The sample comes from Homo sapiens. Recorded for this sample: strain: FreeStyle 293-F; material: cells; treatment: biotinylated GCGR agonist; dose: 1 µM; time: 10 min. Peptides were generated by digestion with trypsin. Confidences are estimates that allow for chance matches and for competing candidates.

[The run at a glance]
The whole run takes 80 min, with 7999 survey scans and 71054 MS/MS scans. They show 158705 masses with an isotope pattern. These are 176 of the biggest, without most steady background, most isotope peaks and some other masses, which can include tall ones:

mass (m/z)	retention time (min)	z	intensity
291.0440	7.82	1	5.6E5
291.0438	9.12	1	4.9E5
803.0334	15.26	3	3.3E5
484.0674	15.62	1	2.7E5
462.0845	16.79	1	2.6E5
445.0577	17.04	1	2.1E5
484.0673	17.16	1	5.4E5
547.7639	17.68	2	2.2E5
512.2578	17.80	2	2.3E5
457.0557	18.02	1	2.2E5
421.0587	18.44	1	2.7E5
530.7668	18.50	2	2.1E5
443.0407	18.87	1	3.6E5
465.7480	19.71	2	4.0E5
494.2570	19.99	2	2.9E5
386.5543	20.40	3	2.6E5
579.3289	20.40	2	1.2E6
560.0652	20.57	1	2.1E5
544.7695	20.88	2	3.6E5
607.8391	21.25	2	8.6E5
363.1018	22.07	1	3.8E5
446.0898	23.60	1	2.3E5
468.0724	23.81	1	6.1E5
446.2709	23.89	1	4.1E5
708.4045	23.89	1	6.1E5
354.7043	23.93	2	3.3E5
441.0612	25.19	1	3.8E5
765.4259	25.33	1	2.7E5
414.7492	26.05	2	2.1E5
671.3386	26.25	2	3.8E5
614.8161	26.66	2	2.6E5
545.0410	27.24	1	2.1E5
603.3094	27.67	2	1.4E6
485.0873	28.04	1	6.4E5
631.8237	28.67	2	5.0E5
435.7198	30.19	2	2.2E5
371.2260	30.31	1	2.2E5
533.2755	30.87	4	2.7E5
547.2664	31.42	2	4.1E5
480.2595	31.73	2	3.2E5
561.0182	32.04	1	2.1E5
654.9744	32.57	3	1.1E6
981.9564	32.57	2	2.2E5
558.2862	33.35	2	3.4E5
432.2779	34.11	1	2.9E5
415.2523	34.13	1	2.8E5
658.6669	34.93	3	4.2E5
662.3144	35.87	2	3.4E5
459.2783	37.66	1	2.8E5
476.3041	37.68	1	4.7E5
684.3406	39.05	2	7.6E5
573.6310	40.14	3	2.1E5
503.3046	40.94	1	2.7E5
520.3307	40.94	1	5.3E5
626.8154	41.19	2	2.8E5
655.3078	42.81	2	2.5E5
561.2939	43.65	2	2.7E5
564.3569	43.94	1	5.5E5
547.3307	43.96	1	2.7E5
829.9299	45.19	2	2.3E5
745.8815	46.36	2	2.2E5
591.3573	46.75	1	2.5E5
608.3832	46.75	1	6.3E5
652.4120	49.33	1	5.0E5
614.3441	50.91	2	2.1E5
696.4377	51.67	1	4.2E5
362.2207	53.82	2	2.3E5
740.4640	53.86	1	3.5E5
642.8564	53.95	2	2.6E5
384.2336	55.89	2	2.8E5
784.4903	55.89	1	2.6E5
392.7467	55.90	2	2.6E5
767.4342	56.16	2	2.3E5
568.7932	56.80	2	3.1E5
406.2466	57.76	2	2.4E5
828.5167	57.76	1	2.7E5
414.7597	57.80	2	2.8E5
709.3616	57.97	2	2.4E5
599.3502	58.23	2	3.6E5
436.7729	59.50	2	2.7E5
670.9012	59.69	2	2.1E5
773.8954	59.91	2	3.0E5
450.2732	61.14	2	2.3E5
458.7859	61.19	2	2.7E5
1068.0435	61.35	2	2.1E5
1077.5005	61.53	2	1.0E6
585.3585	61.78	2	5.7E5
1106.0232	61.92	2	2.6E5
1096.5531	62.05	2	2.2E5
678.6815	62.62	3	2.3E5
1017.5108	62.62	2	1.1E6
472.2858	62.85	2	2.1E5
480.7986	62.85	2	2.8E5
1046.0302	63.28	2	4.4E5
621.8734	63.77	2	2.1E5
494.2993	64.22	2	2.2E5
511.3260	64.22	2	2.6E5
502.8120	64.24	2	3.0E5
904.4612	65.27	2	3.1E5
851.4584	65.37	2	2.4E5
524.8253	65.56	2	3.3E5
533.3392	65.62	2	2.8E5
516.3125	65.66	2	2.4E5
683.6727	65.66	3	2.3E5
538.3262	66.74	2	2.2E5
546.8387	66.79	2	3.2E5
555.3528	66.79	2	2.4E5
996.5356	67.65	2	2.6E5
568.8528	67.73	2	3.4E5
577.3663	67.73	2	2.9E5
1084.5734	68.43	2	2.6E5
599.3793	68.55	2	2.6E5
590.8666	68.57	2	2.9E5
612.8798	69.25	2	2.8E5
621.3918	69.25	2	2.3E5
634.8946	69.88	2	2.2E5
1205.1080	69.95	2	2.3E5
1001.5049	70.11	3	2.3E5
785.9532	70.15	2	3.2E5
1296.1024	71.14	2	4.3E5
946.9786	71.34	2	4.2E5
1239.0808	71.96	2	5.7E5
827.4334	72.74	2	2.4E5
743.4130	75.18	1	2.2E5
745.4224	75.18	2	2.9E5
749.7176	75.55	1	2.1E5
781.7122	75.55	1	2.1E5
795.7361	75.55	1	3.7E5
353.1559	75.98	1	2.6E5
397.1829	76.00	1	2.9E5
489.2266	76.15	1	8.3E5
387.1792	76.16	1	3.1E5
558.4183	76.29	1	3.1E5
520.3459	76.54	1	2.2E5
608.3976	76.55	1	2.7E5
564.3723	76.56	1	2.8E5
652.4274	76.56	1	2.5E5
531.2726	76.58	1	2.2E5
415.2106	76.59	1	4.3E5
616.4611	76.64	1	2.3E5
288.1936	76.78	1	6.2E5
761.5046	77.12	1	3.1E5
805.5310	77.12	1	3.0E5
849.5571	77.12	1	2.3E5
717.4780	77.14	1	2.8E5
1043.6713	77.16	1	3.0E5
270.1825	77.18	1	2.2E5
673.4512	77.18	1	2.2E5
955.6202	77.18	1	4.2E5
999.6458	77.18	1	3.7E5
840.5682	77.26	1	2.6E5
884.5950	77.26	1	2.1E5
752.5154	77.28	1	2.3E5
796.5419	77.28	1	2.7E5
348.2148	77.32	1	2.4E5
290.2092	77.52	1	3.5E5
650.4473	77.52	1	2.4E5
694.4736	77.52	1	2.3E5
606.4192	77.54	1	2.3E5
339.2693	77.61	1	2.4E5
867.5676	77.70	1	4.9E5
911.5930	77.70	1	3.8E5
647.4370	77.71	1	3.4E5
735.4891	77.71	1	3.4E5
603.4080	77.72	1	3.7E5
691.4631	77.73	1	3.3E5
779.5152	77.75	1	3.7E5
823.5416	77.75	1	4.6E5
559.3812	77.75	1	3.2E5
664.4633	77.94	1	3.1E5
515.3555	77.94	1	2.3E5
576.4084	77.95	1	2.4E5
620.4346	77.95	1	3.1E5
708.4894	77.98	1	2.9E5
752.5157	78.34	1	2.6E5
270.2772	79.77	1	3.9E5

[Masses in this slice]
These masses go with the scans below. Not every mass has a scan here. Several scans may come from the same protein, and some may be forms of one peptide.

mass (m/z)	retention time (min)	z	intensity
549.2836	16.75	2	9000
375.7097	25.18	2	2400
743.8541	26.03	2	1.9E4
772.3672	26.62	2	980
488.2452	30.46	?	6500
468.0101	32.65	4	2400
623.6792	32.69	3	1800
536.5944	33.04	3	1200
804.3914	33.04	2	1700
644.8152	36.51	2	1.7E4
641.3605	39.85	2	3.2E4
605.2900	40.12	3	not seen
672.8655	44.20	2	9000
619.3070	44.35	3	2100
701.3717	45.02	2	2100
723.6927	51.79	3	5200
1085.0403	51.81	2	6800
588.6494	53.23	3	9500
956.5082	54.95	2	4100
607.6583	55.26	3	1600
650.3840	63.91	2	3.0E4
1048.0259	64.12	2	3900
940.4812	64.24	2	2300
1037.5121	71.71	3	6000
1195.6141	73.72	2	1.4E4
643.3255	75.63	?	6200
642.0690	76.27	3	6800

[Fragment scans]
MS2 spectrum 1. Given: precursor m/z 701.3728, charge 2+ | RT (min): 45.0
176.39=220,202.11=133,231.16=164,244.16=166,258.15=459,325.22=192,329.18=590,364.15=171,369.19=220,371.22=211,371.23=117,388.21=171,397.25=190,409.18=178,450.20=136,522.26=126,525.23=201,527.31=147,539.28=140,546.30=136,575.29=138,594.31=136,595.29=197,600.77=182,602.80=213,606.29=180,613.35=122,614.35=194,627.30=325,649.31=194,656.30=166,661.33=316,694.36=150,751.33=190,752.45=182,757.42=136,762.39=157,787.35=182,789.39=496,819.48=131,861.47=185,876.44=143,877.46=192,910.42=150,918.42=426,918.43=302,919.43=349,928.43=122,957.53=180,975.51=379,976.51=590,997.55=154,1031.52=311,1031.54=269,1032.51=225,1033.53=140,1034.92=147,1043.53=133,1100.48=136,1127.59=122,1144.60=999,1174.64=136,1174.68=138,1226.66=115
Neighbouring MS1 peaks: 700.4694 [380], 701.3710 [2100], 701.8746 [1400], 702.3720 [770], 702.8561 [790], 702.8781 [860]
Fragment annotation: 244.16 y2 +PK; 388.21 y4 +GS; 661.33 y6 +SW; 789.39 y7 +Q; 918.43 y8 +E; 1031.52 y9 +I; 1144.60 y10 +I; 258.15 b2 +(+57.02)-TV; 371.23 b3 +I; 613.35 b5 +IE; 1127.59 y10-17; 1226.66 y11-17; 919.43 y8+i
Possible peptides: {"(+57.02)-TVIIEQSWGSPK": "55%"}
From: 60 kDa heat shock protein, mitochondrial (HSPD1, P10809), if the peptide is right

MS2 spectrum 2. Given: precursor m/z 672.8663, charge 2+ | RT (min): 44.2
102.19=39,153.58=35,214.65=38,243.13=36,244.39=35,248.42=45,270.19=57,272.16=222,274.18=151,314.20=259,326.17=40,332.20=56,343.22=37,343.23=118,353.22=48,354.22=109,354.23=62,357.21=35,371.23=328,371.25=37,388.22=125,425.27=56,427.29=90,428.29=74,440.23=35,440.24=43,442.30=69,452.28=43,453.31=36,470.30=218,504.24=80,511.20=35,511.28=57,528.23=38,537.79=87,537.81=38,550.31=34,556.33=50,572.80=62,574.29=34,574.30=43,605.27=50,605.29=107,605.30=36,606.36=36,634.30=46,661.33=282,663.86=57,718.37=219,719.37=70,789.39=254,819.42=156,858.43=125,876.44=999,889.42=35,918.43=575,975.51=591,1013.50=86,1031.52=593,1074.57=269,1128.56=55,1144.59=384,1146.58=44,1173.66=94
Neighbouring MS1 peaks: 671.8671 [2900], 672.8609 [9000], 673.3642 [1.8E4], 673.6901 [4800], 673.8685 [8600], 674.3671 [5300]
Fragment annotation: 388.22 y4; 574.30 y5 +W; 661.33 y6 +S; 789.39 y7 +Q; 918.43 y8 +E; 1031.52 y9 +I; 1144.59 y10 +I; 572.80 y10^2; 314.20 b3 +TVI; 427.29 b4 +I; 556.33 b5 +E; 1013.50 y9-18; 663.86 parent-18^2
Possible peptides: {"TVIIEQSWGSPK": "99%"}
From: 60 kDa heat shock protein, mitochondrial (HSPD1, P10809)
Probably mixed in: TAVVVGTITDDVR (2+), giving 272.16 b3; 274.18 y2; 371.23 b4; 470.30 b5; 504.24 y4; 605.29 y5; 718.37 y6; 819.42 y7; 876.44 y8; 975.51 y9; 1074.57 y10

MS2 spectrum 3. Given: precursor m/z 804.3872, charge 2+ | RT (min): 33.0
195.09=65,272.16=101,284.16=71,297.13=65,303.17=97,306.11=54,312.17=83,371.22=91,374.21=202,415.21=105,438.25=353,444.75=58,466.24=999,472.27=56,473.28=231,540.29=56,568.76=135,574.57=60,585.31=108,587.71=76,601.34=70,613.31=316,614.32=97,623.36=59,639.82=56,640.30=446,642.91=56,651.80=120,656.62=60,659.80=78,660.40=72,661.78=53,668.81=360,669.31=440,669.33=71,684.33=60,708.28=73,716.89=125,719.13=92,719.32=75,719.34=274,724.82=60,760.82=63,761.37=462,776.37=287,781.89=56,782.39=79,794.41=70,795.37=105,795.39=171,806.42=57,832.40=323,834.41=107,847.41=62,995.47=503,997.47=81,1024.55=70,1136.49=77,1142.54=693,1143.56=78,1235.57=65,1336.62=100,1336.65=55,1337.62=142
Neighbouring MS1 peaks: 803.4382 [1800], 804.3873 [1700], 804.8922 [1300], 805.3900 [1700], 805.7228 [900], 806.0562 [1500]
Fragment annotation: 303.17 y2 +QR; 374.21 y3 +A; 473.28 y4 +V; 601.34 y5 +Q; 761.37 y6 +C(+57.02); 832.40 y7 +A; 995.47 y8 +Y; 1142.54 y9 +F; 640.30 y10^2 +H; 1336.62 y11 +G; 668.81 y11^2; 719.34 y12^2 +T; 272.16 b2 +(+57.02)-IT; 466.24 b4 +GH; 613.31 b5 +F; 776.37 b6 +Y; 847.41 b7 +A; 438.25 a4; 585.31 a5; 795.39 parent-18^2; 195.09 internal GH; 669.31 y11^2+i; 1337.62 y11+i
Possible peptides: {"(+57.02)-ITGHFYAC(+57.02)QVAQR": "85%"}
From: Insulin-like growth factor 2 mRNA-binding protein 3 (IGF2BP3, O00425)

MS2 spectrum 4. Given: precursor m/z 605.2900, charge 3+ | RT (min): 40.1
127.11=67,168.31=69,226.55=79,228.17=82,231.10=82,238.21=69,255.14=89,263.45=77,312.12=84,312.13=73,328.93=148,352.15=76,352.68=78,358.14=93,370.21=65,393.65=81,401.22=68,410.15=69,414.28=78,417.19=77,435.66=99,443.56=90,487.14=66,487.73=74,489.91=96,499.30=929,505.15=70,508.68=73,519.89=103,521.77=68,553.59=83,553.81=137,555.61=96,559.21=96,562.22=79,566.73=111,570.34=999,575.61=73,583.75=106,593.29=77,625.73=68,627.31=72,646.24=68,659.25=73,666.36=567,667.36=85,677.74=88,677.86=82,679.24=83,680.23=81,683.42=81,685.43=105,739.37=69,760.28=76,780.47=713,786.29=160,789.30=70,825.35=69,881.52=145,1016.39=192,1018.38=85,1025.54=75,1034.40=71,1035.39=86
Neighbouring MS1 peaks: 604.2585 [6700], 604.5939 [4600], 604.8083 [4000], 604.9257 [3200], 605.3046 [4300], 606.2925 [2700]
Fragment annotation: 499.30 y5; 570.34 y6 +A; 683.42 y7 +L; 780.47 y8 +P; 881.52 y9 +T; 559.21 b6; 646.24 b7 +S; 1034.40 b11; 255.14 y2-17; 786.29 b9-18; 1016.39 b11-18; 231.10 internal ET
Possible peptides: {"(+57.02)-GGGSQDSSAETPLAGGLPR": "30%"}
From: Glucagon receptor (GCGR, P47871), if the peptide is right

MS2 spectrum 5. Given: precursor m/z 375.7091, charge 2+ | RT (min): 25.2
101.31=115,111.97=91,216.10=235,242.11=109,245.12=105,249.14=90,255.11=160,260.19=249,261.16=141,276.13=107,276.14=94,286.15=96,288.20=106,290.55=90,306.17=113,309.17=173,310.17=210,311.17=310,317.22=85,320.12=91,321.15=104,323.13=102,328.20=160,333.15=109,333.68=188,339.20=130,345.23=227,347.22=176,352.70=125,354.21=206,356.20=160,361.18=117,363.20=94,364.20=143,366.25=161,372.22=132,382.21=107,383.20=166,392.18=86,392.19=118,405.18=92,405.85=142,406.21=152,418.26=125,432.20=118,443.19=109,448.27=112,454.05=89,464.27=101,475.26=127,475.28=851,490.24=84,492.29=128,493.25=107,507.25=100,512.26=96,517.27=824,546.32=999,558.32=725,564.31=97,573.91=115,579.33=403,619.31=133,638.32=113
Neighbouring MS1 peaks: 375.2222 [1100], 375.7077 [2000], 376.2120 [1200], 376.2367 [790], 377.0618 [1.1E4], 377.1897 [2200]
Fragment annotation: 260.19 y2 +IK; 347.22 y3 +S; 418.26 y4 +A; 475.28 y5 +G; 546.32 y6 +A; 276.13 b2 +(+57.02)-FA; 333.15 b3 +G; 216.10 internal GAS
Possible peptides: {"(+57.02)-FAGASIK": "85%"}
From: Insulin-like growth factor 2 mRNA-binding protein 3 (IGF2BP3, O00425) (or a close relative)

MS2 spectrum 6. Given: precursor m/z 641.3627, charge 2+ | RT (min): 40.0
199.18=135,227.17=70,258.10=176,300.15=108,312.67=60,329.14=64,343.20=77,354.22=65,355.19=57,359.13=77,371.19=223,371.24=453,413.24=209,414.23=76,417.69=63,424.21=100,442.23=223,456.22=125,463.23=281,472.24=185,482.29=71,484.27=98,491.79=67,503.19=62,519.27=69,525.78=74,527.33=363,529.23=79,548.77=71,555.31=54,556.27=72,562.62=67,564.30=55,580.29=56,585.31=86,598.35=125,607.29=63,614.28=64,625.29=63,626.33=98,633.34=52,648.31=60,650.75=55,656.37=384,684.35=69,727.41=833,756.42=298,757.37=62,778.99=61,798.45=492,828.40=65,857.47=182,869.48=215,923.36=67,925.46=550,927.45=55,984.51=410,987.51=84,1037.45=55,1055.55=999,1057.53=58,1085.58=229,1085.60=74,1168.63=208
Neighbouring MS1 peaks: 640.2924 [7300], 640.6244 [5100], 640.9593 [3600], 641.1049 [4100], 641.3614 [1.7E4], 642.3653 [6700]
Fragment annotation: 371.24 y3 +PVR; 527.33 y5 +GV; 656.37 y6 +E; 727.41 y7 +A; 798.45 y8 +A; 869.48 y9 +A; 984.51 y10 +D; 1055.55 y11 +A; 1168.63 y12 +L; 227.17 b2 +IL; 413.24 b4 +AD; 484.27 b5 +A; 555.31 b6 +A; 354.22 y3-17; 519.27 y11-18^2; 199.18 a2; 300.15 internal LAD; 329.14 internal ADAA; 371.19 internal LADA
Possible peptides: {"ILADAAAEGVPVR": "99%"}
From: Protein YIF1B (YIF1B, Q5BJH7)

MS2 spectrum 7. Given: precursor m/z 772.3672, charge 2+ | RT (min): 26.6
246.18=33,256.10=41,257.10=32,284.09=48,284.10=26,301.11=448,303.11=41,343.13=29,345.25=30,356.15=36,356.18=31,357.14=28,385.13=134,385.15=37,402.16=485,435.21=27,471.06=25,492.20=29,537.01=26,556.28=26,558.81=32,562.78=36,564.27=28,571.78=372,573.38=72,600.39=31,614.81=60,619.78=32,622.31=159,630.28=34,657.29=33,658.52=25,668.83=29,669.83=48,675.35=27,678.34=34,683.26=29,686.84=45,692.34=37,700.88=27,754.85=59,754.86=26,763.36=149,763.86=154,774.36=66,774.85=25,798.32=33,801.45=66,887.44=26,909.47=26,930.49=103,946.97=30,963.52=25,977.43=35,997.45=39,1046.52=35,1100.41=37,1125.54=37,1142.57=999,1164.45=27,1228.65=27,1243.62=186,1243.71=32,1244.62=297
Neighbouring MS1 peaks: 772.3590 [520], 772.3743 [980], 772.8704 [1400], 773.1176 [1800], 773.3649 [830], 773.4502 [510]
Fragment annotation: 246.18 y2 +VK; 345.25 y3 +V; 801.45 y7; 930.49 y8 +E; 1142.57 y10 +PD; 571.78 y10^2; 1243.62 y11 +T; 622.31 y11^2; 301.11 b2 +(+57.02)-DQ; 402.16 b3 +T; 1100.41 b9; 1125.54 y10-17; 562.78 y10-18^2; 284.09 b2-17; 385.13 b3-17; 763.36 parent-18^2; 763.86 parent-17^2
Possible peptides: {"(+57.02)-DQTPDENDQVVVK": "70%"}
From: Insulin-like growth factor 2 mRNA-binding protein 3 (IGF2BP3, O00425), if the peptide is right

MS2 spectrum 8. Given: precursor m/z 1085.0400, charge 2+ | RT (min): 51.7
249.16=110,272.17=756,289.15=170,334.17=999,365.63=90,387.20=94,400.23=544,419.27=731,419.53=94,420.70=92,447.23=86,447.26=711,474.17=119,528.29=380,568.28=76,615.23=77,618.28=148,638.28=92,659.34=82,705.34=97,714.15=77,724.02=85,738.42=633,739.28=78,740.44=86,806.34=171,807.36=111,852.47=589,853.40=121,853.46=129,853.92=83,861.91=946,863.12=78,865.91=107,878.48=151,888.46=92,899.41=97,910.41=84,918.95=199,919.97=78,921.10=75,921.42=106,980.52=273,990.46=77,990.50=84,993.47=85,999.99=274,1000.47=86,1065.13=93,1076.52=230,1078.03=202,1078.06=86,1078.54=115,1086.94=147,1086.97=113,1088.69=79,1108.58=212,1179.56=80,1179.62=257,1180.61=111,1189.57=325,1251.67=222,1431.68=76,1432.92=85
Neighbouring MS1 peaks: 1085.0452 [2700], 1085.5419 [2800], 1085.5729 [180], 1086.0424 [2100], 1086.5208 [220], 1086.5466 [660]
Fragment annotation: 272.17 y2 +PR; 400.23 y3 +Q; 528.29 y4 +Q; 738.42 y6 +PL; 852.47 y7 +N; 980.52 y8 +Q; 1108.58 y9 +Q; 1179.62 y10 +A; 861.91 y15^2; 999.99 y17^2 +YI; 334.17 b3 +VAY; 447.26 b4 +I; 659.34 b6 +PD; 990.46 b9 +EMA; 1189.57 b11 +AQ; 853.40 y15-17^2; 419.27 a4; 1076.52 parent-17^2
Possible peptides: {"VAYIPDEMAAQQNPLQQPR": "99%"}
From: Insulin-like growth factor 2 mRNA-binding protein 3 (IGF2BP3, O00425)

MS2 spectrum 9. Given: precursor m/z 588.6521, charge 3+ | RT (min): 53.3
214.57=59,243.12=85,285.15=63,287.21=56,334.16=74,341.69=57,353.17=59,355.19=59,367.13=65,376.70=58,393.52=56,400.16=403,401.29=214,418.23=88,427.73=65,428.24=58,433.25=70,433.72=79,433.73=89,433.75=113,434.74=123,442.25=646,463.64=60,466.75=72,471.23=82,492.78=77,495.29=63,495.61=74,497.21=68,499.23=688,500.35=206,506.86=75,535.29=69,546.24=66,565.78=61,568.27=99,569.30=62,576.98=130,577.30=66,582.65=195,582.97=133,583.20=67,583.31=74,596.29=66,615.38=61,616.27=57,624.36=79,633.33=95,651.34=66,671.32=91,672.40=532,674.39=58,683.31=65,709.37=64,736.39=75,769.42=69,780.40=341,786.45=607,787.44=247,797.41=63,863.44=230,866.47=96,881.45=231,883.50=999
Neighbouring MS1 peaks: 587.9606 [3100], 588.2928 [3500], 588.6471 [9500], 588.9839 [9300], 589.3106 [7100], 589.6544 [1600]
Fragment annotation: 401.29 y3 +LIR; 500.35 y4 +V; 615.38 y5 +D; 672.40 y6 +G; 786.45 y7 +N; 883.50 y8 +P; 442.25 y8^2; 492.78 y9^2 +T; 400.16 b3 +FDH; 499.23 b4 +V; 596.29 b5 +P; 709.37 b6 +L; 355.19 b6^2; 780.40 b7 +A; 881.45 b8 +T; 769.42 y7-17; 866.47 y8-17; 433.25 y8-18^2; 433.75 y8-17^2; 624.36 y12-18^2; 863.44 b8-18; 582.65 parent-18^3; 582.97 parent-17^3
Possible peptides: {"FDHVPLATPNGDVLIR": "99%"}
From: ATP-binding cassette sub-family D member 3 (ABCD3, P28288)

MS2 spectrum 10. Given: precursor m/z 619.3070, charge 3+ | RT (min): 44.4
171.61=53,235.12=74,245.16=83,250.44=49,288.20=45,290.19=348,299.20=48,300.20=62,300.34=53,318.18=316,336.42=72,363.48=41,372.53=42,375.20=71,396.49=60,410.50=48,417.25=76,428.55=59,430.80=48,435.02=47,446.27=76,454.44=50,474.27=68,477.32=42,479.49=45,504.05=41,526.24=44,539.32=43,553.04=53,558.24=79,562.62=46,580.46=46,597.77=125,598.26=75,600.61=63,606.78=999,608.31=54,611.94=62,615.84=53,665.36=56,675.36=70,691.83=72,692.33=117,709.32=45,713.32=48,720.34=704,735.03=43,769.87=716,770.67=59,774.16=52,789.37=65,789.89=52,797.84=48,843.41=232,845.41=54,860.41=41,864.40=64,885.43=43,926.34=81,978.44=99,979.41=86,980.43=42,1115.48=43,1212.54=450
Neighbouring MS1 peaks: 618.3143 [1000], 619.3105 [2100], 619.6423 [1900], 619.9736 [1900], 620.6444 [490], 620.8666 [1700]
Fragment annotation: 288.20 y2 +LR; 864.40 y7; 978.44 y8 +N; 1115.48 y9 +H; 558.24 y9^2; 1212.54 y10 +P; 606.78 y10^2; 691.83 y12^2 +GI; 769.87 y14^2 +VG; 843.41 y15^2 +F; 318.18 b2 +(+57.02)-IF; 417.25 b3 +V; 474.27 b4 +G; 720.34 b13^2; 597.77 y10-18^2; 598.26 y10-17^2; 290.19 a2; 446.27 a4; 235.12 internal PH
Possible peptides: {"(+57.02)-IFVGGIPHNC(+57.02)GETELR": "80%"}
From: DAZ-associated protein 1 (DAZAP1, Q96EP5), if the peptide is right

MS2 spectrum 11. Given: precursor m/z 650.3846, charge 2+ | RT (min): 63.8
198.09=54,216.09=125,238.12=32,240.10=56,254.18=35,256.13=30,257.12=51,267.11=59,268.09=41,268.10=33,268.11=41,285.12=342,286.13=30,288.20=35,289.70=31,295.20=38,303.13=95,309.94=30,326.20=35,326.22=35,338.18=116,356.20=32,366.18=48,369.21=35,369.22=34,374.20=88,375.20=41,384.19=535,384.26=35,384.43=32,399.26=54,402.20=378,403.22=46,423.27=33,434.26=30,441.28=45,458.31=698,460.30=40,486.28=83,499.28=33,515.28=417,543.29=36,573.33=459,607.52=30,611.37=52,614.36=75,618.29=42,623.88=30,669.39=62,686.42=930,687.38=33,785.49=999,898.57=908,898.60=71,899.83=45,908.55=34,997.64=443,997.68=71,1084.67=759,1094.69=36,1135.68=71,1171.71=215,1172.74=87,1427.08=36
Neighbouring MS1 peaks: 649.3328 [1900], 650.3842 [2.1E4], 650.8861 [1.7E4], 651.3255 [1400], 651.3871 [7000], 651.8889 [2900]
Fragment annotation: 288.20 y2 +LR; 458.31 y4 +GL; 573.33 y5 +D; 686.42 y6 +I; 785.49 y7 +V; 898.57 y8 +L; 997.64 y9 +V; 1084.67 y10 +S; 1171.71 y11 +S; 216.09 b2 +(+57.02)-AS; 303.13 b3 +S; 402.20 b4 +V; 515.28 b5 +L; 614.36 b6 +V; 384.26 y3-17; 441.28 y4-17; 669.39 y6-17; 198.09 b2-18; 285.12 b3-18; 384.19 b4-18; 374.20 a4; 399.26 internal SVLV
Possible peptides: {"(+57.02)-ASSVLVIDGLLR": "90%"}
From: Glucagon receptor (GCGR, P47871)

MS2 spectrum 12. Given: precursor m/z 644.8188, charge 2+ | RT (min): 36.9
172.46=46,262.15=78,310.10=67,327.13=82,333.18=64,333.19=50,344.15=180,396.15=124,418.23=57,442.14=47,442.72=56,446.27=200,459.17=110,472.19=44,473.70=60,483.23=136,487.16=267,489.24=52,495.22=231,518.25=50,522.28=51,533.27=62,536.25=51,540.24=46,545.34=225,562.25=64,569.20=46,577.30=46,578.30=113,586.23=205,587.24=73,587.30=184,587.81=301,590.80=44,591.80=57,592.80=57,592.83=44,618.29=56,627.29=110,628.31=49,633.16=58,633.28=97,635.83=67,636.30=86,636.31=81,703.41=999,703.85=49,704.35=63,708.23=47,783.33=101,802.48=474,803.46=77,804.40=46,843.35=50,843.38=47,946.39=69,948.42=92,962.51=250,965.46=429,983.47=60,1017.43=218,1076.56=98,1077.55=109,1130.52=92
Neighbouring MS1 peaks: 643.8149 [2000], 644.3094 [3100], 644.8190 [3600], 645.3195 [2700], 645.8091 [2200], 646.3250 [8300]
Fragment annotation: 262.15 y2 +SR; 333.19 y3 +A; 446.27 y4 +L; 545.34 y5 +V; 703.41 y7 +GT; 802.48 y8 +V; 962.51 y9 +C(+57.02); 1076.56 y10 +N; 587.30 y11^2 +P; 327.13 b3 +DPN; 487.16 b4 +C(+57.02); 586.23 b5 +V; 843.38 b8 +GTV; 578.30 y11-18^2; 310.10 b3-17; 569.20 b5-17; 459.17 a4; 636.31 parent-17^2; 1077.55 y10+i
Possible peptides: {"DPNC(+57.02)VGTVLASR": "99%"}
From: DAZ-associated protein 1 (DAZAP1, Q96EP5)

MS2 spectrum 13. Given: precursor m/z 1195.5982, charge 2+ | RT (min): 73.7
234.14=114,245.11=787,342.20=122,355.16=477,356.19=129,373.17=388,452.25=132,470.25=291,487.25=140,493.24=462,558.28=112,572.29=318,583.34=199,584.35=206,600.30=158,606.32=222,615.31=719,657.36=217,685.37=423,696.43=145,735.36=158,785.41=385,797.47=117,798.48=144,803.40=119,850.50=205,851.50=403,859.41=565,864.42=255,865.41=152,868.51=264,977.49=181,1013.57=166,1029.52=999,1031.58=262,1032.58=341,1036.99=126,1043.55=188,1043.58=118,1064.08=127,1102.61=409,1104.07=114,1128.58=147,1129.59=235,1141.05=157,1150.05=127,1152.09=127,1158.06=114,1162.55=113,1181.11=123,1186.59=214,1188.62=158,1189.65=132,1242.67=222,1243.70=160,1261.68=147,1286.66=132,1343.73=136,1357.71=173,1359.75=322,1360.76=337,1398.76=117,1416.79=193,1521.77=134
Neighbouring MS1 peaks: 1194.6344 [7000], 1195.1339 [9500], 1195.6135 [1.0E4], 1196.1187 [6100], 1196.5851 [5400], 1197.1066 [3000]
Fragment annotation: 234.14 y2 +SK; 493.24 y4 +C(+57.02)V; 606.32 y5 +L; 735.36 y6 +E; 864.42 y7 +E; 977.49 y8 +L; 572.29 b5; 685.37 b6 +I; 1186.59 parent-18^2
Possible peptides: {"ESILEILDEEELLEELC(+57.02)VSK": "90%"}
From: Magnesium transporter MRS2 homolog, mitochondrial (MRS2, Q9HD23)
Probably mixed in: QIVEILTAYASAVGIGTTQVQPE (2+), giving 245.11 y2; 373.17 y3; 470.25 b4; 583.34 b5; 600.30 y5; 797.47 b7; 859.41 y8; 868.51 b8; 1029.52 y10; 1102.61 b10; 1128.58 y11; 1286.66 y13

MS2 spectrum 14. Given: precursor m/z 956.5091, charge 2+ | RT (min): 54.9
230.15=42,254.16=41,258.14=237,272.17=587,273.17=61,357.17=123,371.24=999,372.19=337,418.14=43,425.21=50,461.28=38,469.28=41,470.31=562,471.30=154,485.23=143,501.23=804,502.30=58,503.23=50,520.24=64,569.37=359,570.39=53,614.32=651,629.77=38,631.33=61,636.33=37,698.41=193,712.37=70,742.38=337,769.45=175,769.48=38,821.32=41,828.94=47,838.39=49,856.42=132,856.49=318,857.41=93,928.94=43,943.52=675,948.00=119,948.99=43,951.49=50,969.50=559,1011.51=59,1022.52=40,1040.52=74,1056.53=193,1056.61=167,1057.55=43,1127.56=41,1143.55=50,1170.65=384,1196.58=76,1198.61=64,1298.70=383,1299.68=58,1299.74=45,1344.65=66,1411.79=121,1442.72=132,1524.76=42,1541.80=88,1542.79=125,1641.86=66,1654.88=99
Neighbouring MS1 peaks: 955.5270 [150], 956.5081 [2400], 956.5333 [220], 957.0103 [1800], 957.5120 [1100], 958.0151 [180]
Fragment annotation: 272.17 y2 +PR; 371.24 y3 +V; 470.31 y4 +V; 569.37 y5 +V; 698.41 y6 +E; 769.45 y7 +A; 856.49 y8 +S; 943.52 y9 +S; 1056.61 y10 +L; 1170.65 y11 +N; 1298.70 y12 +Q; 1411.79 y13 +L; 1654.88 y15 +NE; 258.14 b2 +(+57.02)-TV; 372.19 b3 +N; 501.23 b4 +E; 614.32 b5 +L; 742.38 b6 +Q; 856.42 b7 +N; 969.50 b8 +L; 1056.53 b9 +S; 1143.55 b10 +S; 1442.72 b13 +AEV; 1541.80 b14 +V; 254.16 y2-18; 838.39 b7-18; 951.49 b8-18; 1196.58 b11-18; 1524.76 b14-17; 230.15 a2; 948.00 parent-17^2; 357.17 internal NEL; 469.28 internal LQNL; 1542.79 b14+i
Possible peptides: {"(+57.02)-TVNELQNLSSAEVVVPR": "75%"}
From: Insulin-like growth factor 2 mRNA-binding protein 3 (IGF2BP3, O00425), if the peptide is right

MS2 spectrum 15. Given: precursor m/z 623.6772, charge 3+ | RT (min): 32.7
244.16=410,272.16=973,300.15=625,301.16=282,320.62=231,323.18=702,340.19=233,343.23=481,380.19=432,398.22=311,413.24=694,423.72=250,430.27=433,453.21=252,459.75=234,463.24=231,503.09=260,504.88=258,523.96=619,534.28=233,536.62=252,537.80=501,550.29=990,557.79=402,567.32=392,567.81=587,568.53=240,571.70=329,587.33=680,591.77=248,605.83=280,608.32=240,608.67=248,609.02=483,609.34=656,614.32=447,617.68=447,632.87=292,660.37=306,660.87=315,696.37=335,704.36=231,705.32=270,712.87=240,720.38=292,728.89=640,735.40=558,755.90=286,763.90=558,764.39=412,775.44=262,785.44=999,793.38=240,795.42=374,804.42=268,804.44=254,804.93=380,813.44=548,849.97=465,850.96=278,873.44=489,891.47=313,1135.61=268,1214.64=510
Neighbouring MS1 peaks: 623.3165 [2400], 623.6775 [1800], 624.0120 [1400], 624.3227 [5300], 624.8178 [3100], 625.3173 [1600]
Fragment annotation: 244.16 y2 +PK; 343.23 y3 +V; 430.27 y4 +S; 567.32 y5 +H; 696.37 y6 +E; 398.22 y7^2 +V; 567.81 y10^2 +PIE; 660.37 y12^2 +GK; 728.89 y13^2 +H; 785.44 y14^2 +L; 523.96 y14^3; 849.97 y15^2 +E; 300.15 b2 +(+57.02)-IE; 413.24 b3 +L; 550.29 b4 +H; 735.40 b6 +GK; 537.80 b9^2 +PIE; 587.33 b10^2 +V; 720.38 b12^2 +EH; 763.90 b13^2 +S; 813.44 b14^2 +V; 804.42 b14-18^2; 804.93 b14-17^2; 272.16 a2; 617.68 parent-18^3; 323.18 internal HGK; 340.19 internal PIE; 380.19 internal ELH; 453.21 internal VEHS; 660.87 y12^2+i
Possible peptides: {"(+57.02)-IELHGKPIEVEHSVPK": "85%"}
From: Insulin-like growth factor 2 mRNA-binding protein 3 (IGF2BP3, O00425)

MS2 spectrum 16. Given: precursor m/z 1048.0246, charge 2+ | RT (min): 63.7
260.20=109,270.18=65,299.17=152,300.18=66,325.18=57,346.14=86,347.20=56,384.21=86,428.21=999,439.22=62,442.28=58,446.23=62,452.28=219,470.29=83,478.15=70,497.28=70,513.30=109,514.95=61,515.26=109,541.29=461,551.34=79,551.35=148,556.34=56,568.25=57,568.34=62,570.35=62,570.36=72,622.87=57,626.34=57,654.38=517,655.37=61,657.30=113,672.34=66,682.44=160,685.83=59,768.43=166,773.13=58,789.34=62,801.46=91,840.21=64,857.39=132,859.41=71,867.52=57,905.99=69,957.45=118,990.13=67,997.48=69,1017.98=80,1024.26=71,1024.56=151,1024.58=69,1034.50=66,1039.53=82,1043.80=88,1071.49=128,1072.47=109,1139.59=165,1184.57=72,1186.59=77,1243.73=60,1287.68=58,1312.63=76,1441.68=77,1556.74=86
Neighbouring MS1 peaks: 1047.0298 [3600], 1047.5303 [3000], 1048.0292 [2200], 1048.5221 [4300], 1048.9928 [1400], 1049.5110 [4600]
Fragment annotation: 439.22 y3 +YEK; 857.39 y7; 1071.49 y9 +DV; 1184.57 y10 +L; 1312.63 y11 +Q; 1441.68 y12 +E; 299.17 b2 +(+57.02)-IQ; 428.21 b3 +E; 541.29 b4 +I; 654.38 b5 +I; 1024.56 b8 +EQL; 1139.59 b9 +D; 513.30 a4; 1039.53 parent-17^2
Possible peptides: {"(+57.02)-IQEIIEQLDVTTSEYEK": "75%"}
From: 60 kDa heat shock protein, mitochondrial (HSPD1, P10809), if the peptide is right

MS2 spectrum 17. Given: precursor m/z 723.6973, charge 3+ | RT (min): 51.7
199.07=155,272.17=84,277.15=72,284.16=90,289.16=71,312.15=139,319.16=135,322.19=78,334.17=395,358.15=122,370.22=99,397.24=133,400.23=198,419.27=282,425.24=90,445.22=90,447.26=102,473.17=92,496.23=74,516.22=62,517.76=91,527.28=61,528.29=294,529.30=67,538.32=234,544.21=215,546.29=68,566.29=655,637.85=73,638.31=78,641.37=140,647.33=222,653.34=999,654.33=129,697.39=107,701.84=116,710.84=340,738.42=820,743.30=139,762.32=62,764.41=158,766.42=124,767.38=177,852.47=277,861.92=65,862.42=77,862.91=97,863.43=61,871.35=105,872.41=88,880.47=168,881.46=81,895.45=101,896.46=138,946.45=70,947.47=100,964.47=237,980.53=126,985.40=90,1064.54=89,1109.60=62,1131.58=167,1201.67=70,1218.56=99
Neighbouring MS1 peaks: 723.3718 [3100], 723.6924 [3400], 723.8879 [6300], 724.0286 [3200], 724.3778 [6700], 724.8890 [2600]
Same neutral mass as scan 8, in a different charge state and at about the same time. Shared peaks include that scan's b4, y2, y3, y4, y6, y7, y8 and y15^2.
Fragment annotation: 272.17 y2 +PR; 400.23 y3 +Q; 528.29 y4 +Q; 641.37 y5 +L; 738.42 y6 +P; 852.47 y7 +N; 980.53 y8 +Q; 861.92 y15^2; 334.17 b3 +VAY; 447.26 b4 +I; 546.29 y9-17^2; 419.27 a4; 473.17 internal PDEM; 544.21 internal PDEMA; 862.42 y15^2+i; 862.91 y15^2+2i
Possible peptides: {"VAYIPDEMAAQQNPLQQPR": "99%"}
From: Insulin-like growth factor 2 mRNA-binding protein 3 (IGF2BP3, O00425)

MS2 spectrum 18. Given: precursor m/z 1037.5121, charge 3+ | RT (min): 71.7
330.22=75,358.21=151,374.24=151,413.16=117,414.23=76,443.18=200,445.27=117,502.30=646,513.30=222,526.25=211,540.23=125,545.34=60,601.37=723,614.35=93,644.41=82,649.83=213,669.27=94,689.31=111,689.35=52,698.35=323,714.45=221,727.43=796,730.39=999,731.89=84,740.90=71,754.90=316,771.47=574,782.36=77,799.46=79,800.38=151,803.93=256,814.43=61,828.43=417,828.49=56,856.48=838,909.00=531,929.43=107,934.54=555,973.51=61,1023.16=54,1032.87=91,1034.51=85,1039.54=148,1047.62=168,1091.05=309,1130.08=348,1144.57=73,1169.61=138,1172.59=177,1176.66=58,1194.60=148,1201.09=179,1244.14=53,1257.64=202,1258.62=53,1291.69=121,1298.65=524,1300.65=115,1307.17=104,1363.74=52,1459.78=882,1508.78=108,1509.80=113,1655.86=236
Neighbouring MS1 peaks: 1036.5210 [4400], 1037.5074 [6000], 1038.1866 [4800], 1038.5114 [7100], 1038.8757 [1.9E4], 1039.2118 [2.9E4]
Fragment annotation: -
Possible peptides: none found

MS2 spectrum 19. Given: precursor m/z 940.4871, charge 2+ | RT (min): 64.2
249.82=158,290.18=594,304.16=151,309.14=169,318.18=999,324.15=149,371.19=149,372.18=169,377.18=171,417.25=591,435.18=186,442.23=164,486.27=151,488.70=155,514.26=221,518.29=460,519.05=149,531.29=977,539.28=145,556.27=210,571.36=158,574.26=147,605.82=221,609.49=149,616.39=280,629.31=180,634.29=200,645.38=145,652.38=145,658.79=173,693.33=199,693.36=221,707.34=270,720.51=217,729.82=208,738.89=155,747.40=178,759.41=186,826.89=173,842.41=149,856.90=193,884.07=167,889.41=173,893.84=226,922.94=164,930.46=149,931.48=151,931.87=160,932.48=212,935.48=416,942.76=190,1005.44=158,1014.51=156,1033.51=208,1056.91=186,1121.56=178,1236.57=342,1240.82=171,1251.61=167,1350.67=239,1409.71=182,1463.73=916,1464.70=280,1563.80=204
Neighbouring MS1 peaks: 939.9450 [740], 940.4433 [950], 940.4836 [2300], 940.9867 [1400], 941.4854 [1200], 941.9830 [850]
Fragment annotation: 518.29 y4; 747.40 y6 +TQ; 935.48 y8 +ST; 1121.56 y9 +W; 1236.57 y10 +D; 1463.73 y13 +GGL; 318.18 b2 +(+57.02)-LF; 417.25 b3 +V; 531.29 b5 +GG; 759.41 b7 +LD; 1014.51 b9-18; 290.18 a2; 931.48 parent-18^2
Possible peptides: {"(+57.02)-LFVGGLDWSTTQETLR": "75%"}
From: DAZ-associated protein 1 (DAZAP1, Q96EP5), if the peptide is right

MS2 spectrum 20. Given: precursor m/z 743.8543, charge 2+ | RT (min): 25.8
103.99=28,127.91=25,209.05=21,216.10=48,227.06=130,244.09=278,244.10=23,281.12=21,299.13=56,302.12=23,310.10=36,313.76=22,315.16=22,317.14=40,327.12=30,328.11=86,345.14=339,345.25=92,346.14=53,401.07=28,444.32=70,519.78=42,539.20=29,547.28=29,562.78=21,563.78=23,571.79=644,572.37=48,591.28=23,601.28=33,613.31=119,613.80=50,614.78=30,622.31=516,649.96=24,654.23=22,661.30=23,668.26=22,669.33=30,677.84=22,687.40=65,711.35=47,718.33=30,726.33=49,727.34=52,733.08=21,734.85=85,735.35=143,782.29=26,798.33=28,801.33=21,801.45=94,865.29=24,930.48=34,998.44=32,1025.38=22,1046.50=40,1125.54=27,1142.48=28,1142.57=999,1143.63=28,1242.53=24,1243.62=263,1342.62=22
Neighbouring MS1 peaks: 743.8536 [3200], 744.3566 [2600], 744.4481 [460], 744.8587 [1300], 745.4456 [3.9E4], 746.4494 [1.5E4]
Fragment annotation: 345.25 y3 +VVK; 444.32 y4 +V; 572.37 y5 +Q; 687.40 y6 +D; 801.45 y7 +N; 930.48 y8 +E; 1142.57 y10 +PD; 571.79 y10^2; 1243.62 y11 +T; 622.31 y11^2; 244.09 b2 +DQ; 345.14 b3 +T; 1142.48 b10; 1125.54 y10-17; 562.78 y10-18^2; 613.31 y11-18^2; 613.80 y11-17^2; 677.84 y12-17^2; 227.06 b2-17; 327.12 b3-18; 328.11 b3-17; 539.20 b5-18; 668.26 b6-18; 782.29 b7-18; 1025.38 b9-18; 216.10 a2; 317.14 a3; 734.85 parent-18^2; 735.35 parent-17^2
Possible peptides: {"DQTPDENDQVVVK": "99%"}
From: Insulin-like growth factor 2 mRNA-binding protein 3 (IGF2BP3, O00425)

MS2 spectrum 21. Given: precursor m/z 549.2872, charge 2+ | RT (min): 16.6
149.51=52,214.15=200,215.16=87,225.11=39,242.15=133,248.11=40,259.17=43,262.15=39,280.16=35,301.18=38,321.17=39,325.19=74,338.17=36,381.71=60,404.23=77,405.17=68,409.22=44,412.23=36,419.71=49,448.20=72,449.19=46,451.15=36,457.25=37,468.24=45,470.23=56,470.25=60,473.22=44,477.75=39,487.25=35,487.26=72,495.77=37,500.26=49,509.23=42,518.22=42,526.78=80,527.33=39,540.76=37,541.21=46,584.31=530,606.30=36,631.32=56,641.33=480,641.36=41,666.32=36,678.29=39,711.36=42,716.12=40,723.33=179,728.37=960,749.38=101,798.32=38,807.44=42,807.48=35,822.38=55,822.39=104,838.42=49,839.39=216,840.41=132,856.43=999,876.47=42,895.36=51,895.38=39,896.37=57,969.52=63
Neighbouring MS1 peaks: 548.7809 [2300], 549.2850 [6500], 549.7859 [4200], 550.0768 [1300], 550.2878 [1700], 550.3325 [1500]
Fragment annotation: 262.15 y2 +SR; 487.26 y4 +PQ; 584.31 y5 +P; 641.33 y6 +G; 321.17 y6^2; 728.37 y7 +S; 856.43 y8 +Q; 969.52 y9 +L; 242.15 b2 +(+57.02)-AL; 457.25 b4 +QS; 470.23 y4-17; 838.42 y8-18; 839.39 y8-17; 419.71 y8-18^2; 214.15 a2; 540.76 parent-17^2
Possible peptides: {"(+57.02)-ALQSGPPQSR": "80%"}
From: Insulin-like growth factor 2 mRNA-binding protein 3 (IGF2BP3, O00425), if the peptide is right

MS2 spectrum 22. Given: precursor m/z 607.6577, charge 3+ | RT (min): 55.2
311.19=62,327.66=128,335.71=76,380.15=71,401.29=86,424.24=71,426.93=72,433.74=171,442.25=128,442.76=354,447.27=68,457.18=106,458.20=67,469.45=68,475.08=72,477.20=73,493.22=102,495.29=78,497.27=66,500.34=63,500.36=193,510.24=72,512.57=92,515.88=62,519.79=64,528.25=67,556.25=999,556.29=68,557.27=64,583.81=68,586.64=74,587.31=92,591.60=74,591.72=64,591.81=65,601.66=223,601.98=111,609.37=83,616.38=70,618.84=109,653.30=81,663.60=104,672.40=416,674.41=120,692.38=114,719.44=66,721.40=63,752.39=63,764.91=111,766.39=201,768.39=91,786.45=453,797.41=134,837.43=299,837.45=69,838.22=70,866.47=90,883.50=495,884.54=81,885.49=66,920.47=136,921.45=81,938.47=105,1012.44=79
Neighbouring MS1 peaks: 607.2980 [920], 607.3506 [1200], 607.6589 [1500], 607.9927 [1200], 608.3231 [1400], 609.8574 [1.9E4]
Against scan 9, the neutral mass is about 57.02 Da heavier. The peaks in common include that scan's y3, y4, y6, y7, y8 and y8^2. Moved by the same mass: that scan's b3 to 457.18, b4 to 556.25, b5 to 653.30, b6 to 766.39, b7 to 837.43.
Fragment annotation: 401.29 y3 +LIR; 500.36 y4 +V; 672.40 y6 +GD; 786.45 y7 +N; 883.50 y8 +P; 442.25 y8^2; 837.45 y15^2; 457.18 b3 +FDH(+57.02); 556.25 b4 +V; 653.30 b5 +P; 766.39 b6 +L; 837.43 b7 +A; 938.47 b8 +T; 866.47 y8-17; 433.74 y8-17^2; 920.47 b8-18; 601.66 parent-18^3; 601.98 parent-17^3
Possible peptides: {"FDH(+57.02)VPLATPNGDVLIR": "50%", "(+57.02)-FDHVPLATPNGDVLIR": "15%", "FD(+57.02)HVPLATPNGDVLIR": "10%"}
Same sequence; the site is what is uncertain.
From: ATP-binding cassette sub-family D member 3 (ABCD3, P28288), if the peptide is right

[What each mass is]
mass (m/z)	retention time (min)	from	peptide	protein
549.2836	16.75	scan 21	(+57.02)-ALQSGPPQSR (uncertain)	IGF2BP3, if the peptide is right
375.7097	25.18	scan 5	(+57.02)-FAGASIK	IGF2BP3 (or a close relative)
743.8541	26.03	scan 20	DQTPDENDQVVVK	IGF2BP3
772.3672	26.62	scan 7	(+57.02)-DQTPDENDQVVVK (uncertain)	IGF2BP3, if the peptide is right
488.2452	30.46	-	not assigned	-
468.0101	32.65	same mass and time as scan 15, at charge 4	(+57.02)-IELHGKPIEVEHSVPK	IGF2BP3
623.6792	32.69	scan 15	(+57.02)-IELHGKPIEVEHSVPK	IGF2BP3
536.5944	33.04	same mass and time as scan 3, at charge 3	(+57.02)-ITGHFYAC(+57.02)QVAQR	IGF2BP3
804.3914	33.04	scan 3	(+57.02)-ITGHFYAC(+57.02)QVAQR	IGF2BP3
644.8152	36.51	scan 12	DPNC(+57.02)VGTVLASR	DAZAP1
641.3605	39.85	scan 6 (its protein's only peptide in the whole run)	ILADAAAEGVPVR	YIF1B (rests on one peptide)
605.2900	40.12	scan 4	(+57.02)-GGGSQDSSAETPLAGGLPR (only a guess)	GCGR, if the peptide is right
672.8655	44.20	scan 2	TVIIEQSWGSPK	HSPD1
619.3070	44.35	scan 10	(+57.02)-IFVGGIPHNC(+57.02)GETELR (uncertain)	DAZAP1, if the peptide is right
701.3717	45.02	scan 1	(+57.02)-TVIIEQSWGSPK (uncertain)	HSPD1, if the peptide is right
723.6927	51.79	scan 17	VAYIPDEMAAQQNPLQQPR	IGF2BP3
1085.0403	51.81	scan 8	VAYIPDEMAAQQNPLQQPR	IGF2BP3
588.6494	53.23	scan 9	FDHVPLATPNGDVLIR	ABCD3
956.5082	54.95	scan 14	(+57.02)-TVNELQNLSSAEVVVPR (uncertain)	IGF2BP3, if the peptide is right
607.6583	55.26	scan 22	FDH(+57.02)VPLATPNGDVLIR (uncertain)	ABCD3, if the peptide is right
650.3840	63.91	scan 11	(+57.02)-ASSVLVIDGLLR	GCGR
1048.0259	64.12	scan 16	(+57.02)-IQEIIEQLDVTTSEYEK (uncertain)	HSPD1, if the peptide is right
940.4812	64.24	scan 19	(+57.02)-LFVGGLDWSTTQETLR (uncertain)	DAZAP1, if the peptide is right
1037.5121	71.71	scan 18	not assigned	-
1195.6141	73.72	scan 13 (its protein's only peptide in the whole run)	ESILEILDEEELLEELC(+57.02)VSK	MRS2 (rests on one peptide)
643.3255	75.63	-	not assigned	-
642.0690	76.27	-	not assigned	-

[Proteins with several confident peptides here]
- Scans 3, 5, 8, 15, 17 and 20: 5 peptides of Insulin-like growth factor 2 mRNA-binding protein 3 (IGF2BP3, O00425). These scans cover residues 61-76, 151-169, 434-440 and 526-551 of its 579 residues. 1 of the peptides could also come from a close relative. Scans 7, 14 and 21 may belong here too.